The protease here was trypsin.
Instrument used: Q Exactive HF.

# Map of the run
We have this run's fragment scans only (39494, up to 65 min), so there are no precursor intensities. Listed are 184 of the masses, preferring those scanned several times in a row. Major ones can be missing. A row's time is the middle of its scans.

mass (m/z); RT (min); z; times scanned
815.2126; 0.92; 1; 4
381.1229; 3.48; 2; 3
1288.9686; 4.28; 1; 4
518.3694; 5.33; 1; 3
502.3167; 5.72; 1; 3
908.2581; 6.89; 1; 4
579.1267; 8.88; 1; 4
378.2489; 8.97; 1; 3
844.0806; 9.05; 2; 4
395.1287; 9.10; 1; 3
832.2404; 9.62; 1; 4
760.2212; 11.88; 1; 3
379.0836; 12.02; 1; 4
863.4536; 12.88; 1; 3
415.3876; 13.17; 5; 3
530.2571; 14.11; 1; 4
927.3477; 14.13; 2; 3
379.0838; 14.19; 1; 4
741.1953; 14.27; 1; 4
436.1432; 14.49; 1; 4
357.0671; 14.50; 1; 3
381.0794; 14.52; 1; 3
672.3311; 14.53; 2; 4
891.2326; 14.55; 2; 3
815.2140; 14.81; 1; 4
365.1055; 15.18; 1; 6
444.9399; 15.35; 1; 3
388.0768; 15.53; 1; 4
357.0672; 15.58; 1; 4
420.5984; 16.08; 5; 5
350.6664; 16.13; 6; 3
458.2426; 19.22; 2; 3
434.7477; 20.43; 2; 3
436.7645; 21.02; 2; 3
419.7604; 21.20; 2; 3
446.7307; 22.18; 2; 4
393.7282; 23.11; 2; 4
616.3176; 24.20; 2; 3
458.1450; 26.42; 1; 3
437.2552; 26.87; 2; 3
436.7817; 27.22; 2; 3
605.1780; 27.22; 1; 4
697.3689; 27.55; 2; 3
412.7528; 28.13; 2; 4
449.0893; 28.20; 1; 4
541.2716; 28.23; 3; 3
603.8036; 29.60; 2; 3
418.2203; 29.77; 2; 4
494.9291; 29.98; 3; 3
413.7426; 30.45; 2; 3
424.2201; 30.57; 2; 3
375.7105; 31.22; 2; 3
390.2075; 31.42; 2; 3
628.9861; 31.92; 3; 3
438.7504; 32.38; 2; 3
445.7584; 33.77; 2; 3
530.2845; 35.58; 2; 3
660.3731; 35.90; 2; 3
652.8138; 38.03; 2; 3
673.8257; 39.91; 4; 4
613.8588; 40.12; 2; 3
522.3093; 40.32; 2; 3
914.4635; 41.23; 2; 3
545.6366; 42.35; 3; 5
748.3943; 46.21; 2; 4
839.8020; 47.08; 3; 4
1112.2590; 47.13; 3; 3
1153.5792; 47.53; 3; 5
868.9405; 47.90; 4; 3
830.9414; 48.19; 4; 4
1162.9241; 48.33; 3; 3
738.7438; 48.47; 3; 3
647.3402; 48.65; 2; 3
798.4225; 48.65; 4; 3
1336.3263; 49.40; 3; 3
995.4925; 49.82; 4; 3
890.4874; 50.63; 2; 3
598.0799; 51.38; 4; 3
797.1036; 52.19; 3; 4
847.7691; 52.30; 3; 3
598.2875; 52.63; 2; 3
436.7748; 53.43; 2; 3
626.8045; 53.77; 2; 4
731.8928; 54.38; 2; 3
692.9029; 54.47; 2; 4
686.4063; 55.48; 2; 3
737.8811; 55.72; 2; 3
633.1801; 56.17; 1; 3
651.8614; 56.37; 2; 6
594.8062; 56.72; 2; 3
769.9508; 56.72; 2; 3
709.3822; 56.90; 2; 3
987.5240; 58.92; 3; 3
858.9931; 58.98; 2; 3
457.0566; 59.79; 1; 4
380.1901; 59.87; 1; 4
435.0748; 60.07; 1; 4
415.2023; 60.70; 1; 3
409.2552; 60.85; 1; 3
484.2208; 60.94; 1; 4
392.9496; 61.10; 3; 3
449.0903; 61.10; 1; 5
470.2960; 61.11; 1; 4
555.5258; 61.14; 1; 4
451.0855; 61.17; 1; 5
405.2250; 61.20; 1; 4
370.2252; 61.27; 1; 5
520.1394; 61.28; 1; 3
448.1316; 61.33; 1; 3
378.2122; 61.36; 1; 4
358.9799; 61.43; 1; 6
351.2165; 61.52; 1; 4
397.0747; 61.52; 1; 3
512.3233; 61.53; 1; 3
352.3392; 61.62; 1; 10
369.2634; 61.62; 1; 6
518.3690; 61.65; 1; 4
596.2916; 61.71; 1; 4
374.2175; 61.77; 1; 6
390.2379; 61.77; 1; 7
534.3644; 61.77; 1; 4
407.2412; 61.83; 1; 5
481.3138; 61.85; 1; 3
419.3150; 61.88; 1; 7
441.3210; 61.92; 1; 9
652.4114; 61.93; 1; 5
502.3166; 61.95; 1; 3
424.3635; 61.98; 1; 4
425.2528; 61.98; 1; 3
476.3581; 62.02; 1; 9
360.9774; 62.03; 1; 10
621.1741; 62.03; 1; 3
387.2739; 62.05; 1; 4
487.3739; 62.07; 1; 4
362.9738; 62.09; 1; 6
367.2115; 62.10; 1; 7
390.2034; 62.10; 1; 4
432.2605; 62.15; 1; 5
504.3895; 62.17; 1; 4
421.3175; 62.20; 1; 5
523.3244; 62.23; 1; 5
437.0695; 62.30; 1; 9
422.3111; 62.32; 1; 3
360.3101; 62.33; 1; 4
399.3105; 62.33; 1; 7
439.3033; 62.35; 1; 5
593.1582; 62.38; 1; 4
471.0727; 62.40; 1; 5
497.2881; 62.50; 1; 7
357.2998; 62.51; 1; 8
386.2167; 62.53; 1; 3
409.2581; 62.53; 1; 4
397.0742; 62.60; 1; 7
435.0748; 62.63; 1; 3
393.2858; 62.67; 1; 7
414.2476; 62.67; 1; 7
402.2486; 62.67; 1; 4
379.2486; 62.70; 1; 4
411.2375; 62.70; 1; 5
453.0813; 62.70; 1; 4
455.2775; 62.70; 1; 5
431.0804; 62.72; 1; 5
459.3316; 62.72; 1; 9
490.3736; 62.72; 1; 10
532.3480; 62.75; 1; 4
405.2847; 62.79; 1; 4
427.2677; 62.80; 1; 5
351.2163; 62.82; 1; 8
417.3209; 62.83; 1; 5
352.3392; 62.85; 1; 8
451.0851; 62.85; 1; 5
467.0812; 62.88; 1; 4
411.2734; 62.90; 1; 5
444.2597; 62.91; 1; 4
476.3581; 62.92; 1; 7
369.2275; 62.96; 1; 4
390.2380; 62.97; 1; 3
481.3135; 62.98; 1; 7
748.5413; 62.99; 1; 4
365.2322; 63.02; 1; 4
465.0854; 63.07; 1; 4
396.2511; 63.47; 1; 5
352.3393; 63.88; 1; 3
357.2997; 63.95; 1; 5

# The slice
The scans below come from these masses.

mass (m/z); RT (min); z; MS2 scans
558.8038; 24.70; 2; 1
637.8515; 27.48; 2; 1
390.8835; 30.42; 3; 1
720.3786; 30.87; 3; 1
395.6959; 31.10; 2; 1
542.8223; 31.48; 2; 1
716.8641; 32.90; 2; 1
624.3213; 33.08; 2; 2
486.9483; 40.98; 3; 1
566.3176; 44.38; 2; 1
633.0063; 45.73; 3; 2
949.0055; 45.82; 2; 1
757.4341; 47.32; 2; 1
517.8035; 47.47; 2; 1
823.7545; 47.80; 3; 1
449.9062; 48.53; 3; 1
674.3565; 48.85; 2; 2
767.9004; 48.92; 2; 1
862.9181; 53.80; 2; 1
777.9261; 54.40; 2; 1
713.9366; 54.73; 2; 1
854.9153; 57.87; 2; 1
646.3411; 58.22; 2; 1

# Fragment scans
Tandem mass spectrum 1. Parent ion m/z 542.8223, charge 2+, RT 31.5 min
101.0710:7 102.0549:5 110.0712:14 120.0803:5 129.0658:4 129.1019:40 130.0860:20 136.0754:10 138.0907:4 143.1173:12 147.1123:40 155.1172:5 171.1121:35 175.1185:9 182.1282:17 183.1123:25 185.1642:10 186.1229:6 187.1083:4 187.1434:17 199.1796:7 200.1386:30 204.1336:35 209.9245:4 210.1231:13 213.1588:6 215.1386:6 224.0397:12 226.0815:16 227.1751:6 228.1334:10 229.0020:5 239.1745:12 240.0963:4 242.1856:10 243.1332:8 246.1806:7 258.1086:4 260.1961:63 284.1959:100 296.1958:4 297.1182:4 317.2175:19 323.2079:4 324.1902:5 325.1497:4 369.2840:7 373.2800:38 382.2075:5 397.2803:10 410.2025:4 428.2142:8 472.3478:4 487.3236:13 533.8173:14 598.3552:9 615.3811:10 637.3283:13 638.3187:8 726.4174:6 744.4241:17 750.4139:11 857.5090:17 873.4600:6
Putative peptide: QVIEQGLIGK
Probability: 99%
Assignments:
* 101.07 = a1
* 102.05 = immonium E
* 129.10 = y1-H2O
* 130.09 = y1-NH3
* 147.11 = y1
* 186.12 = y2-H2O
* 187.11 = y2-NH3
* 200.14 = a2
* 204.13 = y2
* 210.12 = b2-H2O
* 228.13 = b2
* 284.20 = internal GLI
* 317.22 = y3
* 323.21 = b3-H2O
* 324.19 = b3-NH3
* 428.21 = internal IEQG
* 487.32 = y5
* 533.82 = p-H2O^2+
* 598.36 = y6-NH3
* 615.38 = y6
* 637.33 = b6-H2O
* 638.32 = b6-NH3
* 726.42 = y7-H2O
* 744.42 = y7
* 750.41 = b7-H2O
* 857.51 = y8

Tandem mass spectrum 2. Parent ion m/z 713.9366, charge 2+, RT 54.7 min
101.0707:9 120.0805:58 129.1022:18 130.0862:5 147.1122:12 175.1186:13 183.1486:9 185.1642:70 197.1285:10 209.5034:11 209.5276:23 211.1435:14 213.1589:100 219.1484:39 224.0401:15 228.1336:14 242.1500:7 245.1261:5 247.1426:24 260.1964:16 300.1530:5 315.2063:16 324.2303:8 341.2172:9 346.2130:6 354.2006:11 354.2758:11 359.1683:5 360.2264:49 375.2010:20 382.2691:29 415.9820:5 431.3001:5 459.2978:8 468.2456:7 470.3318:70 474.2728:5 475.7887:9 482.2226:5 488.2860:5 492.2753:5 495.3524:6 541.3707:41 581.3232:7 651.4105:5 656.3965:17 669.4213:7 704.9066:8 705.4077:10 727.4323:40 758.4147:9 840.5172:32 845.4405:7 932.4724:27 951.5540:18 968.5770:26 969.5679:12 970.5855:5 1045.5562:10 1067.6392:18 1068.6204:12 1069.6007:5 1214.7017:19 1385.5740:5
Putative peptide: IVFVQLADAPLLK
Probability: 99%
Assignments:
* 101.07 = immonium Q
* 120.08 = immonium F
* 129.10 = y1-H2O
* 130.09 = y1-NH3
* 147.11 = y1
* 183.15 = internal PL-CO
* 185.16 = a2
* 211.14 = internal PL
* 213.16 = b2
* 219.15 = internal VF-CO
* 228.13 = internal VQ
* 242.15 = internal QL
* 247.14 = internal VF
* 260.20 = y2
* 300.15 = internal LAD
* 341.22 = internal VQL
* 346.21 = internal VFV
* 360.23 = b3
* 375.20 = internal FVQ
* 431.30 = a4
* 459.30 = b4
* 470.33 = y4
* 474.27 = internal VFVQ
* 475.79 = y9-H2O^2+
* 488.29 = internal FVQL
* 541.37 = y5
* 656.40 = y6
* 727.43 = y7
* 840.52 = y8
* 951.55 = y9-NH3
* 968.58 = y9
* 1067.64 = y10
* 1214.70 = y11

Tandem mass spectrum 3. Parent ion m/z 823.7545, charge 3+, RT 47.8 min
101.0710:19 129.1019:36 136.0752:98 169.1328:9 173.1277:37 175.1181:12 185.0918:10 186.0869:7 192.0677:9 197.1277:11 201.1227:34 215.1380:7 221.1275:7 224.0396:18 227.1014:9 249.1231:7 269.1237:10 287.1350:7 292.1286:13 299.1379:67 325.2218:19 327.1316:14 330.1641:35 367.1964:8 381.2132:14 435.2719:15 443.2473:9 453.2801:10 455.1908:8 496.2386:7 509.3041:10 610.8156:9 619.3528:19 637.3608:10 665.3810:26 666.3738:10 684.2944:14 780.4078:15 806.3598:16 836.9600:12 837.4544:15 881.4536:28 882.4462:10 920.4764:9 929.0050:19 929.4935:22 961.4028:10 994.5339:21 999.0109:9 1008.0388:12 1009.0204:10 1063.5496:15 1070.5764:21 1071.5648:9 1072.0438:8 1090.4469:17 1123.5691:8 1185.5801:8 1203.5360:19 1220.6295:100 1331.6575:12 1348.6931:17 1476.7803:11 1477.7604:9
Putative peptide: YYQGTPSPVKQPELTDMVIFR
Probability: 99%
Assignments:
* 101.07 = immonium Q
* 136.08 = immonium Y
* 169.13 = internal PV-CO
* 175.12 = y1
* 185.09 = internal PS
* 186.09 = internal QG
* 197.13 = internal PV
* 215.14 = internal LT
* 227.10 = internal PE
* 269.12 = internal QGT-H2O
* 287.14 = internal QGT
* 292.13 = internal YQ
* 299.14 = a2
* 325.22 = internal PVK
* 327.13 = b2
* 330.16 = internal LTD
* 381.21 = internal PSPV
* 435.27 = y3
* 453.28 = internal PVKQ
* 455.19 = b3
* 509.30 = internal PSPVK
* 610.82 = y10^2+
* 637.36 = internal PSPVKQ
* 665.38 = y5
* 780.41 = y6
* 836.96 = y14^2+
* 837.45 = y14^2+ isotope
* 881.45 = y7
* 920.48 = y16-NH3^2+
* 929.01 = y16^2+
* 994.53 = y8
* 999.01 = y18-H2O^2+
* 1008.04 = y18^2+
* 1063.55 = y19-NH3^2+
* 1072.04 = y19^2+
* 1123.57 = y9
* 1220.63 = y10
* 1331.66 = y11-NH3
* 1348.69 = y11
* 1476.78 = y12

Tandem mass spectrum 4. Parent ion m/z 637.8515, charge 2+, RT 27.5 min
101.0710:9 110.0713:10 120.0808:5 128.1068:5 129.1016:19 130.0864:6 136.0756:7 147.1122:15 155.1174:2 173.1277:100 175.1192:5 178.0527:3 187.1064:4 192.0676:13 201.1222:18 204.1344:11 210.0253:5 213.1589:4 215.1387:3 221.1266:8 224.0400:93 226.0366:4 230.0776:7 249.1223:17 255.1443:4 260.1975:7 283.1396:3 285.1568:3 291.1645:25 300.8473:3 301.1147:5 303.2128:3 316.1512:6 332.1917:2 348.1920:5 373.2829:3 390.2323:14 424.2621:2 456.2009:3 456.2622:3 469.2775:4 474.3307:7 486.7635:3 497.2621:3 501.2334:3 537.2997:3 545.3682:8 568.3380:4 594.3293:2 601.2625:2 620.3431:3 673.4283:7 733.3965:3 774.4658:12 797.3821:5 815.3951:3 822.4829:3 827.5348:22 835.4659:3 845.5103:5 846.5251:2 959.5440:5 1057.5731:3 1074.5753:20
Putative peptide: TVDNATQATLIK
Probability: 99%
Assignments:
* 101.07 = immonium Q
* 129.10 = y1-H2O
* 130.09 = y1-NH3
* 147.11 = y1
* 173.13 = a2
* 201.12 = b2
* 260.20 = y2
* 301.11 = internal DNA
* 316.15 = b3
* 373.28 = y3
* 474.33 = y4
* 501.23 = b5
* 545.37 = y5
* 673.43 = y6
* 774.47 = y7
* 845.51 = y8
* 959.54 = y9
* 1057.57 = y10-NH3
* 1074.58 = y10

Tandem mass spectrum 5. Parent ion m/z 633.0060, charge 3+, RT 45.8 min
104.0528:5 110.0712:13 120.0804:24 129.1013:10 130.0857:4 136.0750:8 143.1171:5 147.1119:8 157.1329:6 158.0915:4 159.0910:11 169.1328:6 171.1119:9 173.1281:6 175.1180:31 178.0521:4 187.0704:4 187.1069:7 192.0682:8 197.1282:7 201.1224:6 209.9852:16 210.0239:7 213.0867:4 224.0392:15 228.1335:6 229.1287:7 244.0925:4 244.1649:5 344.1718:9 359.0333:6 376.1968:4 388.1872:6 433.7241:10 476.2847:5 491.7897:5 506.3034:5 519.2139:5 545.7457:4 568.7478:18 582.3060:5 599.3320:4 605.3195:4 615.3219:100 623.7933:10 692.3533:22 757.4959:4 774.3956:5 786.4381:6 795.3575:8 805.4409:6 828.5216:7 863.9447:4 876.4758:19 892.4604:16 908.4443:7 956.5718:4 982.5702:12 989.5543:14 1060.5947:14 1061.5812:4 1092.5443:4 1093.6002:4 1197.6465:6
Putative peptide: LGGETLEHAIAISETSIR
Probability: 99%
Assignments:
* 110.07 = immonium H
* 143.12 = a2
* 158.09 = y1-NH3
* 171.11 = b2
* 175.12 = y1
* 228.13 = b3
* 244.09 = internal GGE
* 476.28 = y4
* 599.33 = y11^2+
* 605.32 = y5
* 692.35 = y6
* 805.44 = y7
* 863.94 = y16^2+
* 876.48 = y8
* 892.46 = y17^2+
* 908.44 = b9
* 989.55 = y9
* 1060.59 = y10
* 1197.65 = y11

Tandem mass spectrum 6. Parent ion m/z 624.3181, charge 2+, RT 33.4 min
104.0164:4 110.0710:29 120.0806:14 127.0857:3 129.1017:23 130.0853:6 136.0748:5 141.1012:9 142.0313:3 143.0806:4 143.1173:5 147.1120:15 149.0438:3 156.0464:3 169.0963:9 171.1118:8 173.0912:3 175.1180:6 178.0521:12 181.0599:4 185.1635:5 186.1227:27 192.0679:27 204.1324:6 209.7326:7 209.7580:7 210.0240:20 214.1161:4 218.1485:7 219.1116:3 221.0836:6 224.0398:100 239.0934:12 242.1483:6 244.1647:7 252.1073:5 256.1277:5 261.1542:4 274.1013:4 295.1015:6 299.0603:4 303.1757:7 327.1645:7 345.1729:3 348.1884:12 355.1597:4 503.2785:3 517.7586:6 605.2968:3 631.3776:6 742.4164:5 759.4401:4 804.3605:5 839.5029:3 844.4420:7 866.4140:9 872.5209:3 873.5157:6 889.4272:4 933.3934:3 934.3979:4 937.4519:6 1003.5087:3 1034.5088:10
Putative peptide: NVPASFELNEK
Probability: 99%
Assignments:
* 120.08 = immonium F
* 129.10 = y1-H2O
* 130.09 = y1-NH3
* 147.11 = y1
* 186.12 = a2
* 214.12 = b2
* 503.28 = y4
* 517.76 = y9^2+
* 866.41 = y7
* 937.45 = y8
* 1034.51 = y9

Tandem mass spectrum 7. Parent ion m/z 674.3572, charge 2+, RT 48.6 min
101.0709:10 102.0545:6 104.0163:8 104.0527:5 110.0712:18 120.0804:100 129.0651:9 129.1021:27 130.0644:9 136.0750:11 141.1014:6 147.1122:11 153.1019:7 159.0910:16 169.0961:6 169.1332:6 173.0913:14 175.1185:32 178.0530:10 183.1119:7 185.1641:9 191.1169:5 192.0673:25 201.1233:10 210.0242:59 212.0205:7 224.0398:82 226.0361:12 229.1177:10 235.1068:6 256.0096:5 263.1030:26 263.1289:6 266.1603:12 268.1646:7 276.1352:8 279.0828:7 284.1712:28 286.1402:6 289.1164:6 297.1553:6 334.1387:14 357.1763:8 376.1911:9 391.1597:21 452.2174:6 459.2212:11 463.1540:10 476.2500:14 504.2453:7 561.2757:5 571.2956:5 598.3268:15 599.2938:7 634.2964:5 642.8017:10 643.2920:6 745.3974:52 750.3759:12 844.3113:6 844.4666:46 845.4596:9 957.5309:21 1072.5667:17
Putative peptide: GAFDLVFSNLHK
Probability: 99%
Assignments:
* 101.07 = a2
* 110.07 = immonium H
* 120.08 = immonium F
* 129.07 = b2
* 129.10 = y1-H2O
* 147.11 = y1
* 266.16 = y2-H2O
* 276.14 = b3
* 284.17 = y2
* 334.14 = internal AFD
* 391.16 = b4
* 476.25 = a5
* 504.25 = b5
* 598.33 = y5
* 745.40 = y6
* 750.38 = b7
* 844.47 = y7
* 1072.57 = y9

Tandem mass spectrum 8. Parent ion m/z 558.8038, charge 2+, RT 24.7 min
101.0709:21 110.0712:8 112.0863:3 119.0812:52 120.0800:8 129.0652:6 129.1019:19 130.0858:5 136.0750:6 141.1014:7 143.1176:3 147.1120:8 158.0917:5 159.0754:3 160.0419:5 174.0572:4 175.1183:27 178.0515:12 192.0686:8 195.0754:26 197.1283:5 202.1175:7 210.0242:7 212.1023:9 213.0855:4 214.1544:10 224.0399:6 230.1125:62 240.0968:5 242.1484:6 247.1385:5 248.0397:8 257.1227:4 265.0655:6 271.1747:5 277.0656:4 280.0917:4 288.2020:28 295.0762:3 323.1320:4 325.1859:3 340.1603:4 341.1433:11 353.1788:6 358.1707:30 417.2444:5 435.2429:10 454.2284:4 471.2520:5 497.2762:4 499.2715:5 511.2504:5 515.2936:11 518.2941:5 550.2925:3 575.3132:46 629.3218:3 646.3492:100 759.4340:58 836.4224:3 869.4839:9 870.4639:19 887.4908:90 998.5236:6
Putative peptide: TQQIAGTELR
Probability: 99%
Assignments:
* 101.07 = immonium Q
* 112.09 = immonium R-NH3
* 129.07 = internal AG
* 158.09 = y1-NH3
* 159.08 = internal GT
* 175.12 = y1
* 202.12 = a2
* 212.10 = b2-H2O
* 213.09 = b2-NH3
* 214.15 = internal QI-CO
* 230.11 = b2
* 242.15 = internal QI
* 257.12 = internal QQ
* 271.17 = y2-NH3
* 288.20 = y2
* 340.16 = b3-H2O
* 341.14 = b3-NH3
* 358.17 = b3
* 417.24 = y3
* 435.24 = y8-H2O^2+
* 454.23 = b4-NH3
* 471.25 = b4
* 499.27 = y9-H2O^2+
* 518.29 = y4
* 550.29 = p-NH3^2+
* 575.31 = y5
* 629.32 = y6-NH3
* 646.35 = y6
* 759.43 = y7
* 869.48 = y8-H2O
* 870.46 = y8-NH3
* 887.49 = y8
* 998.52 = y9-NH3

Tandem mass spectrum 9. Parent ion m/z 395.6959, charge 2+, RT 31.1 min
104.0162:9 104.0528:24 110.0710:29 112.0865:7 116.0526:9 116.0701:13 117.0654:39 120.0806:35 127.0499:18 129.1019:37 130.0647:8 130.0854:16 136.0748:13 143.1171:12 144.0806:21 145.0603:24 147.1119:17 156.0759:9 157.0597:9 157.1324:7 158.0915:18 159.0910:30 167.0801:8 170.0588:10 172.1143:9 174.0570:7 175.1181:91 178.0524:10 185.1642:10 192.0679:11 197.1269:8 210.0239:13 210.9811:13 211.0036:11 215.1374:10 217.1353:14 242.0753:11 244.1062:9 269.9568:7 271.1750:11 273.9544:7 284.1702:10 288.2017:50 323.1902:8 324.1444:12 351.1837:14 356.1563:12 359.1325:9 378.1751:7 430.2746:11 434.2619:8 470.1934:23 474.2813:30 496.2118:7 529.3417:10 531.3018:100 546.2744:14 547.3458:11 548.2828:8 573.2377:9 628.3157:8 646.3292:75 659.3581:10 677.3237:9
Putative peptide: GSDGWLR
Probability: 99%
Assignments:
* 112.09 = immonium R-NH3
* 117.07 = a2
* 127.05 = b2-H2O
* 145.06 = b2
* 158.09 = y1-NH3
* 159.09 = immonium W
* 175.12 = y1
* 242.08 = b3-H2O
* 244.11 = internal GW
* 271.18 = y2-NH3
* 288.20 = y2
* 359.13 = internal DGW
* 474.28 = y3
* 531.30 = y4
* 628.32 = y5-H2O
* 646.33 = y5

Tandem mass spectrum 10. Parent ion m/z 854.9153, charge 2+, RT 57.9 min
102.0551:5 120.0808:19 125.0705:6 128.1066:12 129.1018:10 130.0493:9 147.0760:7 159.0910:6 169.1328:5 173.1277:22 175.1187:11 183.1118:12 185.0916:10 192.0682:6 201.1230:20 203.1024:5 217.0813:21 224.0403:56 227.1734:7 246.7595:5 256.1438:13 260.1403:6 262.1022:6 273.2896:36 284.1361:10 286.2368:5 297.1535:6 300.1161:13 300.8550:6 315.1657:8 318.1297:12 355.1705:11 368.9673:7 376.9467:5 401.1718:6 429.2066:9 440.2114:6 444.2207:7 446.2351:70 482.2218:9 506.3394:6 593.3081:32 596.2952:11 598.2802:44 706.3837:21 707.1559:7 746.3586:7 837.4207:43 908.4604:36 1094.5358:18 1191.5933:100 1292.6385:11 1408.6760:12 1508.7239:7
Putative peptide: VTTDTPWAMLFPSSR
Probability: 90%
Assignments:
* 120.08 = immonium F
* 159.09 = immonium W
* 173.13 = a2
* 175.12 = y1
* 183.11 = b2-H2O
* 185.09 = internal PS
* 201.12 = b2
* 203.10 = internal TT
* 217.08 = internal TD
* 256.14 = internal PW-CO
* 284.14 = internal PW
* 300.12 = internal TTD-H2O
* 318.13 = internal TTD
* 429.21 = y4-NH3
* 446.24 = y4
* 593.31 = y5
* 596.30 = y10^2+
* 706.38 = y6
* 746.36 = y13-NH3^2+
* 837.42 = y7
* 908.46 = y8
* 1094.54 = y9
* 1191.59 = y10
* 1292.64 = y11
* 1508.72 = y13

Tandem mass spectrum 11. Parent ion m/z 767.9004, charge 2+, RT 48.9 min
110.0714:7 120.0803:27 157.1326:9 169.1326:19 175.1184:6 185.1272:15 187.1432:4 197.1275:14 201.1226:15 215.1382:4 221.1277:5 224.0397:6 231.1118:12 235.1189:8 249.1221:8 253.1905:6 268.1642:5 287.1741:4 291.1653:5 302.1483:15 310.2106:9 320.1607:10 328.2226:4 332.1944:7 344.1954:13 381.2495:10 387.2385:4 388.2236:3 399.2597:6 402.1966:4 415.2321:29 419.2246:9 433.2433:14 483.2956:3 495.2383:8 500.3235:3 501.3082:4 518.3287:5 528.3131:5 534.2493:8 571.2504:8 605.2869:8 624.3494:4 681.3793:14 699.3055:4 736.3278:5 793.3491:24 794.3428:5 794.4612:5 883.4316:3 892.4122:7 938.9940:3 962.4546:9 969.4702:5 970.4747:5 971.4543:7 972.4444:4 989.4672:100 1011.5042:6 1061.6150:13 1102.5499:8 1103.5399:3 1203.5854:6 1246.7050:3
Putative peptide: LAFTLPVGMADQSGK
Probability: 99%
Assignments:
* 120.08 = immonium F
* 157.13 = a2
* 169.13 = internal PV-CO
* 185.13 = b2
* 187.14 = internal TL-CO
* 197.13 = internal PV
* 215.14 = internal TL
* 221.13 = internal FT-CO
* 231.11 = internal FT-H2O
* 249.12 = internal FT
* 291.17 = y3
* 302.15 = internal AFT-H2O
* 310.21 = internal LPV
* 320.16 = internal AFT
* 332.19 = b3
* 402.20 = y4-NH3
* 415.23 = b4-H2O
* 419.22 = y4
* 433.24 = b4
* 495.24 = y10^2+
* 528.31 = b5-H2O
* 534.25 = y5
* 571.25 = internal PVGMAD
* 605.29 = y6
* 736.33 = y7
* 793.35 = y8
* 892.41 = y9
* 971.45 = y10-H2O
* 972.44 = y10-NH3
* 989.47 = y10
* 1102.55 = y11
* 1203.59 = y12

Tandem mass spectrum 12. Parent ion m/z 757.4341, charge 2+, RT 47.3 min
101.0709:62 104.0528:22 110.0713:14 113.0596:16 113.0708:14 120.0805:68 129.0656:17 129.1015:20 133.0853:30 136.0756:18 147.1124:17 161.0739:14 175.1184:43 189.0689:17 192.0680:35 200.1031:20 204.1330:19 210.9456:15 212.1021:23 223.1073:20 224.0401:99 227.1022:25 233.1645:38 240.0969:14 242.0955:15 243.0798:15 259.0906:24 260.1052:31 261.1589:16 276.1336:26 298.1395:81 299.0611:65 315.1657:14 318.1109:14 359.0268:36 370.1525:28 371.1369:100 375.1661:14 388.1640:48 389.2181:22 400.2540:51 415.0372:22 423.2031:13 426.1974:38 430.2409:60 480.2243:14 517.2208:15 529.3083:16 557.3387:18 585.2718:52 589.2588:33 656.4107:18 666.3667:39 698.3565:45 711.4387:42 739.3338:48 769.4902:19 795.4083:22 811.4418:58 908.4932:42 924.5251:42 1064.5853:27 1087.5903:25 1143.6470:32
Putative peptide: FIQVDSLPLTPVGK
Probability: 90%
Assignments:
* 101.07 = immonium Q
* 120.08 = immonium F
* 129.10 = y1-H2O
* 147.11 = y1
* 204.13 = y2
* 233.16 = a2
* 261.16 = b2
* 389.22 = b3
* 400.25 = y4
* 711.44 = y7

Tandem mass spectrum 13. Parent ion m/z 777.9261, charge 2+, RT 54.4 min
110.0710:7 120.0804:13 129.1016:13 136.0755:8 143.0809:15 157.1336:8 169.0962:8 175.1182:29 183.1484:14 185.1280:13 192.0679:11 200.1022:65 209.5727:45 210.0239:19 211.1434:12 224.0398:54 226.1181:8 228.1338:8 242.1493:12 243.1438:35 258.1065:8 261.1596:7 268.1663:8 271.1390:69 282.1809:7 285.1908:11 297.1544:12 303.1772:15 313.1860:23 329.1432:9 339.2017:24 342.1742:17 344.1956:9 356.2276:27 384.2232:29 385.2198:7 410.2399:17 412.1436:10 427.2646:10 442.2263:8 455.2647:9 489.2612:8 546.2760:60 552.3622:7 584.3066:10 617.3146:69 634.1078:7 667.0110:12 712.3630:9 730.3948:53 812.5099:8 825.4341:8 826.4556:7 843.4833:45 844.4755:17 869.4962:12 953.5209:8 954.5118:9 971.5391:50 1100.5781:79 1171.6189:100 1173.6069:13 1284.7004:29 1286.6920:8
Putative peptide: AAGALAEQLLAGWQR
Probability: 99%
Assignments:
* 143.08 = b2
* 157.13 = internal AL-CO
* 175.12 = y1
* 185.13 = internal AL
* 200.10 = b3
* 242.15 = internal QL
* 243.14 = a4
* 258.11 = internal EQ
* 271.14 = b4
* 303.18 = y2
* 313.19 = internal AGAL
* 329.14 = internal AEQ
* 356.23 = a5
* 384.22 = b5
* 427.26 = a6
* 442.23 = internal LAEQ
* 455.26 = b6
* 489.26 = y3
* 546.28 = y4
* 584.31 = b7
* 617.31 = y5
* 712.36 = b8
* 730.39 = y6
* 825.43 = b9
* 826.46 = y7-NH3
* 843.48 = y7
* 954.51 = y8-NH3
* 971.54 = y8
* 1100.58 = y9
* 1171.62 = y10
* 1284.70 = y11

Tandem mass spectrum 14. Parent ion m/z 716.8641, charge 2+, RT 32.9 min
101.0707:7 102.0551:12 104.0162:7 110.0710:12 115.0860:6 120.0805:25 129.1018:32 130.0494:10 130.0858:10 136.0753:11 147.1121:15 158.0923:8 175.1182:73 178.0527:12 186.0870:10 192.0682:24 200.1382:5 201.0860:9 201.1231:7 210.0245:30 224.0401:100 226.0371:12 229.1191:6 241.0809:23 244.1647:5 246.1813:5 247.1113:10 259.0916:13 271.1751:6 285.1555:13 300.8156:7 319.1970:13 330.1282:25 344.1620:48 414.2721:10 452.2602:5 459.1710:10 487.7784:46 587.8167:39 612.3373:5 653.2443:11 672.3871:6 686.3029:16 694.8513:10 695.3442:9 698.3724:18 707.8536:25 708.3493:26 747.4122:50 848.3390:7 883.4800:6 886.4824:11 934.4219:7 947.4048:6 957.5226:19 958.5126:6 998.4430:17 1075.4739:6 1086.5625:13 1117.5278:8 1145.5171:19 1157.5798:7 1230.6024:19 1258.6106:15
Putative peptide: (ac)-SEAEARPTNFIR
Probability: 99%
Assignments:
* 102.06 = a1
* 120.08 = immonium F
* 130.05 = b1
* 158.09 = y1-NH3
* 175.12 = y1
* 201.09 = internal EA
* 241.08 = b2-H2O
* 259.09 = b2
* 271.18 = y2-NH3
* 330.13 = b3
* 452.26 = y7^2+
* 459.17 = b4
* 487.78 = y8^2+
* 587.82 = y10^2+
* 686.30 = b6
* 707.85 = p-H2O^2+
* 708.35 = p-NH3^2+
* 747.41 = y6
* 886.48 = y7-NH3
* 957.52 = y8-NH3
* 998.44 = b9
* 1086.56 = y9-NH3
* 1117.53 = a10
* 1145.52 = b10
* 1230.60 = a11
* 1258.61 = b11

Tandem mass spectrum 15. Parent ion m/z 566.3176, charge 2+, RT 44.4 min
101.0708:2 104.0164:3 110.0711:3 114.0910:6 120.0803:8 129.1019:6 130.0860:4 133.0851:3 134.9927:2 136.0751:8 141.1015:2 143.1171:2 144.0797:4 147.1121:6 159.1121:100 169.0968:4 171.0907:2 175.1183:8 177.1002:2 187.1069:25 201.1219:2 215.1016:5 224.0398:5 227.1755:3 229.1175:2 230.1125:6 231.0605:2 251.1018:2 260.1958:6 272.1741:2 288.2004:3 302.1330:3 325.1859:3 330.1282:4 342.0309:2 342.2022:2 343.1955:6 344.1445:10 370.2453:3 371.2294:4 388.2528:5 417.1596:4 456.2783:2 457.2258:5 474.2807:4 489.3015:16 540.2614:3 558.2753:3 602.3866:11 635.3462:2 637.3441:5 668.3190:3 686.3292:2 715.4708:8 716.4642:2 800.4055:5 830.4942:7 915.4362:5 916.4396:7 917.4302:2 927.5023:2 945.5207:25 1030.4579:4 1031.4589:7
Putative peptide: SVDDLLTQIK
Probability: 99%
Assignments:
* 101.07 = immonium Q
* 129.10 = y1-H2O
* 130.09 = y1-NH3
* 147.11 = y1
* 159.11 = a2
* 169.10 = b2-H2O
* 187.11 = b2
* 201.12 = internal DL-CO
* 227.18 = internal LL
* 229.12 = internal DL
* 230.11 = internal TQ
* 231.06 = internal DD
* 260.20 = y2
* 302.13 = b3
* 325.19 = internal LTQ-H2O
* 342.20 = internal DLL
* 343.20 = internal LTQ
* 344.14 = internal DDL
* 370.25 = y3-H2O
* 371.23 = y3-NH3
* 388.25 = y3
* 417.16 = b4
* 456.28 = internal LLTQ
* 457.23 = internal DDLL
* 489.30 = y4
* 602.39 = y5
* 715.47 = y6
* 830.49 = y7
* 927.50 = y8-H2O
* 945.52 = y8
Looks chimeric with: VDDYYWLR [z=2] - y1 175.12, b2 215.10, y2 288.20, b3 330.13, y3 474.28, y4 637.34, y5 800.41, y6 915.44, y7 1030.46

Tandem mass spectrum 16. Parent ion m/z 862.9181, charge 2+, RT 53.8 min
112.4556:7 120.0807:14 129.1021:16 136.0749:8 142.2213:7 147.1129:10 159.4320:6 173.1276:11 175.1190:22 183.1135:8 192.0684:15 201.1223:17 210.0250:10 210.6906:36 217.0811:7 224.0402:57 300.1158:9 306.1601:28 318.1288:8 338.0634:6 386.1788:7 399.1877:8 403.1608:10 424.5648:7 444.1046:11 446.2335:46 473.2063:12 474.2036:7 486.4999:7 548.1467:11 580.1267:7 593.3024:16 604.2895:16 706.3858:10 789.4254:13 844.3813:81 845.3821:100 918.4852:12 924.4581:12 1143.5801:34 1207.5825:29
Relative to scan 10, this peptide measures about 16.01 Da heavier. Shared peaks include scan 10's b2, y1, y4, y5 and y6. Shifted by that mass: that scan's y8 to 924.46, y10 to 1207.58.
Putative peptide: VTTDTPWAM(ox)LFPSSR
Probability: 99%
Assignments:
* 120.08 = immonium F
* 173.13 = a2
* 175.12 = y1
* 183.11 = b2-H2O
* 201.12 = b2
* 300.12 = internal TTD-H2O
* 318.13 = internal TTD
* 399.19 = b4-H2O
* 446.23 = y4
* 593.30 = y5
* 706.39 = y6
* 789.43 = y7-CH4SO
* 924.46 = y8
* 1207.58 = y10

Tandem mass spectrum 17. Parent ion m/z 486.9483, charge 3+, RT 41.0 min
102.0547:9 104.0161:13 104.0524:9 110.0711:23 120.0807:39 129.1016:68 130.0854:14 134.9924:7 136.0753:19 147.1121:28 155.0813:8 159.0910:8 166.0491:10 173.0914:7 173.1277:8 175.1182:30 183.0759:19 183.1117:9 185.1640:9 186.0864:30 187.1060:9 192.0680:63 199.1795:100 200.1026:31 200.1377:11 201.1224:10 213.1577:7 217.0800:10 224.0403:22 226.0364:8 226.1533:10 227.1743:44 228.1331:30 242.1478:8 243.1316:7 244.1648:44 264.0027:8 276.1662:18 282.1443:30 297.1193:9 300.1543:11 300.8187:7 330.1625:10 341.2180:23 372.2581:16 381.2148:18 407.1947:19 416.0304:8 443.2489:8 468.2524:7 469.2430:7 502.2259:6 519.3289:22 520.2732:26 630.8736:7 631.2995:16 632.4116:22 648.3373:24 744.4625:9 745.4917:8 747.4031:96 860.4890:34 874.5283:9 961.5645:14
Putative peptide: AQANLSEILFKPK
Probability: 99%
Assignments:
* 102.05 = immonium E
* 120.08 = immonium F
* 129.10 = y1-H2O
* 130.09 = y1-NH3
* 147.11 = y1
* 183.08 = b2-NH3
* 200.10 = b2
* 226.15 = y2-H2O
* 244.16 = y2
* 330.16 = internal LSE
* 372.26 = y3
* 443.25 = internal LSEI
* 519.33 = y4
* 632.41 = y5
* 745.49 = y6
* 874.53 = y7
* 961.56 = y8

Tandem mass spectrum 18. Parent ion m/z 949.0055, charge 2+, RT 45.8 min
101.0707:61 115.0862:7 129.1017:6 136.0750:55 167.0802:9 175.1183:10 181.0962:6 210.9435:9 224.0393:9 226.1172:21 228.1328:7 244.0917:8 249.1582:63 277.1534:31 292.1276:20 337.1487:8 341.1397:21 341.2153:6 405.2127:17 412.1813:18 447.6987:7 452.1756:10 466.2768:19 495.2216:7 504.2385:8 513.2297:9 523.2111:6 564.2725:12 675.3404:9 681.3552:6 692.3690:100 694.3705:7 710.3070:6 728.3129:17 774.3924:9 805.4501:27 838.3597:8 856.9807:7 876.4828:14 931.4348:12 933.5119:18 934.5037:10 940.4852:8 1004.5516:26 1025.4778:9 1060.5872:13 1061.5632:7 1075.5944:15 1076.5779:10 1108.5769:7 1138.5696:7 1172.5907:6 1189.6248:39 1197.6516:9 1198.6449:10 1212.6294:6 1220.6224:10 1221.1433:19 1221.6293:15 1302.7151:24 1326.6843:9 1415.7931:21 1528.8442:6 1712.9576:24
Same neutral mass as scan 5, at another charge and at about the same time. Recurring here: that scan's b3, y1, y6, y7, y8, y10 and y11.
Putative peptide: LGGETLEHAIAISETSIR
Probability: 90%
Assignments:
* 175.12 = y1
* 228.13 = b3
* 244.09 = internal GGE
* 675.34 = y6-NH3
* 692.37 = y6
* 805.45 = y7
* 876.48 = y8
* 940.49 = p-NH3^2+
* 1060.59 = y10
* 1197.65 = y11
* 1198.64 = y11 isotope
* 1326.68 = y12
Looks chimeric with: LYQPQDATTNPSLILNAAQIPEYRK [z=3] - b2 277.15, b3 405.21, y3 466.28, y7 933.51, y8 1004.55, y10 1189.62, y11 1302.72, y12 1415.79, y15 1712.96

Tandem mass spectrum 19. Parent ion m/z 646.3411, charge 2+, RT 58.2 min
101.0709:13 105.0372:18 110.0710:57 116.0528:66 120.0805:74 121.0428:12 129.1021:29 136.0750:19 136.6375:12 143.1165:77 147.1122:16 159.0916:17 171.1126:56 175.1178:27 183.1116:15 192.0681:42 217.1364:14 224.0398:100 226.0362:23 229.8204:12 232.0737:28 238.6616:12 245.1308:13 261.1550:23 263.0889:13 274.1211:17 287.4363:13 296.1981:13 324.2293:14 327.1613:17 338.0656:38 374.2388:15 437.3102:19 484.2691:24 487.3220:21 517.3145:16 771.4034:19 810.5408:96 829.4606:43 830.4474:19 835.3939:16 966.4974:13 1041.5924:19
Putative peptide: no peptide assigned

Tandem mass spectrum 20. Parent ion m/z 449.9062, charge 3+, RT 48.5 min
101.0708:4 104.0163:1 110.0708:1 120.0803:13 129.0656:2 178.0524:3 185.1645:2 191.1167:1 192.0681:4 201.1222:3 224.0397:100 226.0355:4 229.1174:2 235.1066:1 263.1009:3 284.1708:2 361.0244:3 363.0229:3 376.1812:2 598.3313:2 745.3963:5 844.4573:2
Same neutral mass as scan 7, at another charge and at about the same time. Shared peaks include scan 7's b2, y2, y5, y6 and y7.
Putative peptide: GAFDLVFSNLHK
Probability: 90%
Assignments:
* 101.07 = a2
* 110.07 = immonium H
* 120.08 = immonium F
* 129.07 = b2
* 284.17 = y2
* 598.33 = y5
* 745.40 = y6
* 844.46 = y7

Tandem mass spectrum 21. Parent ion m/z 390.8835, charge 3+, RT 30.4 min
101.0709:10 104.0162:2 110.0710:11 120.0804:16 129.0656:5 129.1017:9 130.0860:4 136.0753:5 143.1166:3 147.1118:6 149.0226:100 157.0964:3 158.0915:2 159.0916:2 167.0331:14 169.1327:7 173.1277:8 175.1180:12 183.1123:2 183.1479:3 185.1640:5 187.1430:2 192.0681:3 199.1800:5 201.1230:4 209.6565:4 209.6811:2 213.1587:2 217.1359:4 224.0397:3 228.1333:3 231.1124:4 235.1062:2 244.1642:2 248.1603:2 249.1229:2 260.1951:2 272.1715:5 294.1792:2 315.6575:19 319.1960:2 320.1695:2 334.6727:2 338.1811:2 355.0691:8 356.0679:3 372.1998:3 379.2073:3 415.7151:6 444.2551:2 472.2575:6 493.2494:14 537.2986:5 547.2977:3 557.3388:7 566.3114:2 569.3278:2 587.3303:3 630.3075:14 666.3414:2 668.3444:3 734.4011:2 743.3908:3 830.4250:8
Putative peptide: GAVLSIHNGFR
Probability: 99%
Assignments:
* 101.07 = a2
* 110.07 = immonium H
* 120.08 = immonium F
* 129.07 = b2
* 158.09 = y1-NH3
* 175.12 = y1
* 228.13 = b3
* 315.66 = y5^2+
* 320.17 = internal SIH-H2O
* 338.18 = internal SIH
* 372.20 = y6^2+
* 379.21 = y3
* 415.72 = y7^2+
* 472.26 = y8^2+
* 493.25 = y4
* 630.31 = y5
* 743.39 = y6
* 830.43 = y7

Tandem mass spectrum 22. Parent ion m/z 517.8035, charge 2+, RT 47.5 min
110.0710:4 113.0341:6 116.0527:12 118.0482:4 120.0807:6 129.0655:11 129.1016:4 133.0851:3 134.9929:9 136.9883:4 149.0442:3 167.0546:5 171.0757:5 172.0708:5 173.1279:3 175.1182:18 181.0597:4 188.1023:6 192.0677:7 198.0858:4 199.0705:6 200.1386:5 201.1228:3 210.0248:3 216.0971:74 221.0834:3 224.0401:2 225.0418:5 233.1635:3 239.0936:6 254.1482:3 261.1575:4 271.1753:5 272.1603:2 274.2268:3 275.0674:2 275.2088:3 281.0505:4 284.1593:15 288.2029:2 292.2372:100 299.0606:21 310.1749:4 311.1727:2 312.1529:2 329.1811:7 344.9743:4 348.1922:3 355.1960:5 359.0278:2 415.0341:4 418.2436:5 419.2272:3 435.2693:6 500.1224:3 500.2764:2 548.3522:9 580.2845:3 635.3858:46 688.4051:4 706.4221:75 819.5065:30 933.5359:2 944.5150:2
Putative peptide: TNIASIFIR
Probability: 99%
Assignments:
* 120.08 = immonium F
* 173.13 = internal SI-CO
* 175.12 = y1
* 188.10 = a2
* 198.09 = b2-H2O
* 199.07 = b2-NH3
* 201.12 = internal SI
* 216.10 = b2
* 233.16 = internal IF-CO
* 254.15 = internal IAS-H2O
* 261.16 = internal IF
* 271.18 = y2-NH3
* 272.16 = internal IAS
* 288.20 = y2
* 311.17 = b3-H2O
* 312.15 = b3-NH3
* 329.18 = b3
* 348.19 = internal SIF
* 418.24 = y3-NH3
* 419.23 = internal ASIF
* 435.27 = y3
* 548.35 = y4
* 635.39 = y5
* 688.41 = y6-H2O
* 706.42 = y6
* 819.51 = y7

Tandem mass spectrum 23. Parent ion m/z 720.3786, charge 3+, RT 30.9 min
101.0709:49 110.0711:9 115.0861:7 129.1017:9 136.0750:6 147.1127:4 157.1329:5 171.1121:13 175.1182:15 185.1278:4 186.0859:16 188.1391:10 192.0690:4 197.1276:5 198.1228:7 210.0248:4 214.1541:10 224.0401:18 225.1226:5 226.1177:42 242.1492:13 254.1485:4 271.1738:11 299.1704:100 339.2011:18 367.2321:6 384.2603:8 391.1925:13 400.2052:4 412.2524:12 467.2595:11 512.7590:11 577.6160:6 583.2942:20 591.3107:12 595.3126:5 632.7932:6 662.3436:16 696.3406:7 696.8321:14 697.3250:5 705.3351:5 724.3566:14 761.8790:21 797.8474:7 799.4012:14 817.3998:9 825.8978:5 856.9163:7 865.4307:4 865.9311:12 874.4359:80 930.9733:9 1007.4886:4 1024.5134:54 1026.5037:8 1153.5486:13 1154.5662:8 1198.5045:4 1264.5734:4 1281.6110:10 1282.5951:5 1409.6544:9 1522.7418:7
Putative peptide: IGQLPQLQQEPQHATVSER
Probability: 99%
Assignments:
* 101.07 = immonium Q
* 110.07 = immonium H
* 171.11 = b2
* 175.12 = y1
* 186.09 = internal GQ
* 198.12 = internal PQ-CO
* 214.15 = internal QL-CO
* 226.12 = internal PQ
* 242.15 = internal QL
* 271.17 = a3
* 299.17 = b3
* 339.20 = internal QLP
* 384.26 = a4
* 391.19 = y3
* 400.21 = y7^2+
* 412.25 = b4
* 467.26 = internal QLPQ
* 512.76 = y9^2+
* 591.31 = y5
* 595.31 = internal PQLQQ
* 632.79 = y11-NH3^2+
* 662.34 = y6
* 696.34 = y12-H2O^2+
* 696.83 = y12-NH3^2+
* 705.34 = y12^2+
* 724.36 = internal PQLQQE
* 761.88 = y13^2+
* 799.40 = y7
* 817.40 = y14-NH3^2+
* 825.90 = y14^2+
* 865.43 = y15-H2O^2+
* 865.93 = y15-NH3^2+
* 874.44 = y15^2+
* 930.97 = y16^2+
* 1007.49 = y9-NH3
* 1024.51 = y9
* 1153.55 = y10
* 1264.57 = y11-NH3
* 1281.61 = y11
* 1409.65 = y12
* 1522.74 = y13

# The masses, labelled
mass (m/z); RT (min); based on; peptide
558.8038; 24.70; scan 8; TQQIAGTELR
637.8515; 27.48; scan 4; TVDNATQATLIK
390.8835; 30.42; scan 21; GAVLSIHNGFR
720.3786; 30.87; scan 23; IGQLPQLQQEPQHATVSER
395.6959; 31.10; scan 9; GSDGWLR
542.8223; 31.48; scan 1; QVIEQGLIGK
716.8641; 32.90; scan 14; (ac)-SEAEARPTNFIR
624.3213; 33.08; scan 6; NVPASFELNEK
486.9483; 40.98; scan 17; AQANLSEILFKPK
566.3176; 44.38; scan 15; SVDDLLTQIK
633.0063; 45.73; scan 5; LGGETLEHAIAISETSIR
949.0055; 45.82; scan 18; LGGETLEHAIAISETSIR
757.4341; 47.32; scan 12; FIQVDSLPLTPVGK
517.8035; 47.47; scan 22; TNIASIFIR
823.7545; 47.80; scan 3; YYQGTPSPVKQPELTDMVIFR
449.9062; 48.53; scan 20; GAFDLVFSNLHK
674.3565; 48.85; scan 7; GAFDLVFSNLHK
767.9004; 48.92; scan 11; LAFTLPVGMADQSGK
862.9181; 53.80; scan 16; VTTDTPWAM(ox)LFPSSR
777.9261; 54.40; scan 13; AAGALAEQLLAGWQR
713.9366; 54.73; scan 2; IVFVQLADAPLLK
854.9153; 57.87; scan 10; VTTDTPWAMLFPSSR
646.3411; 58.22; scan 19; unknown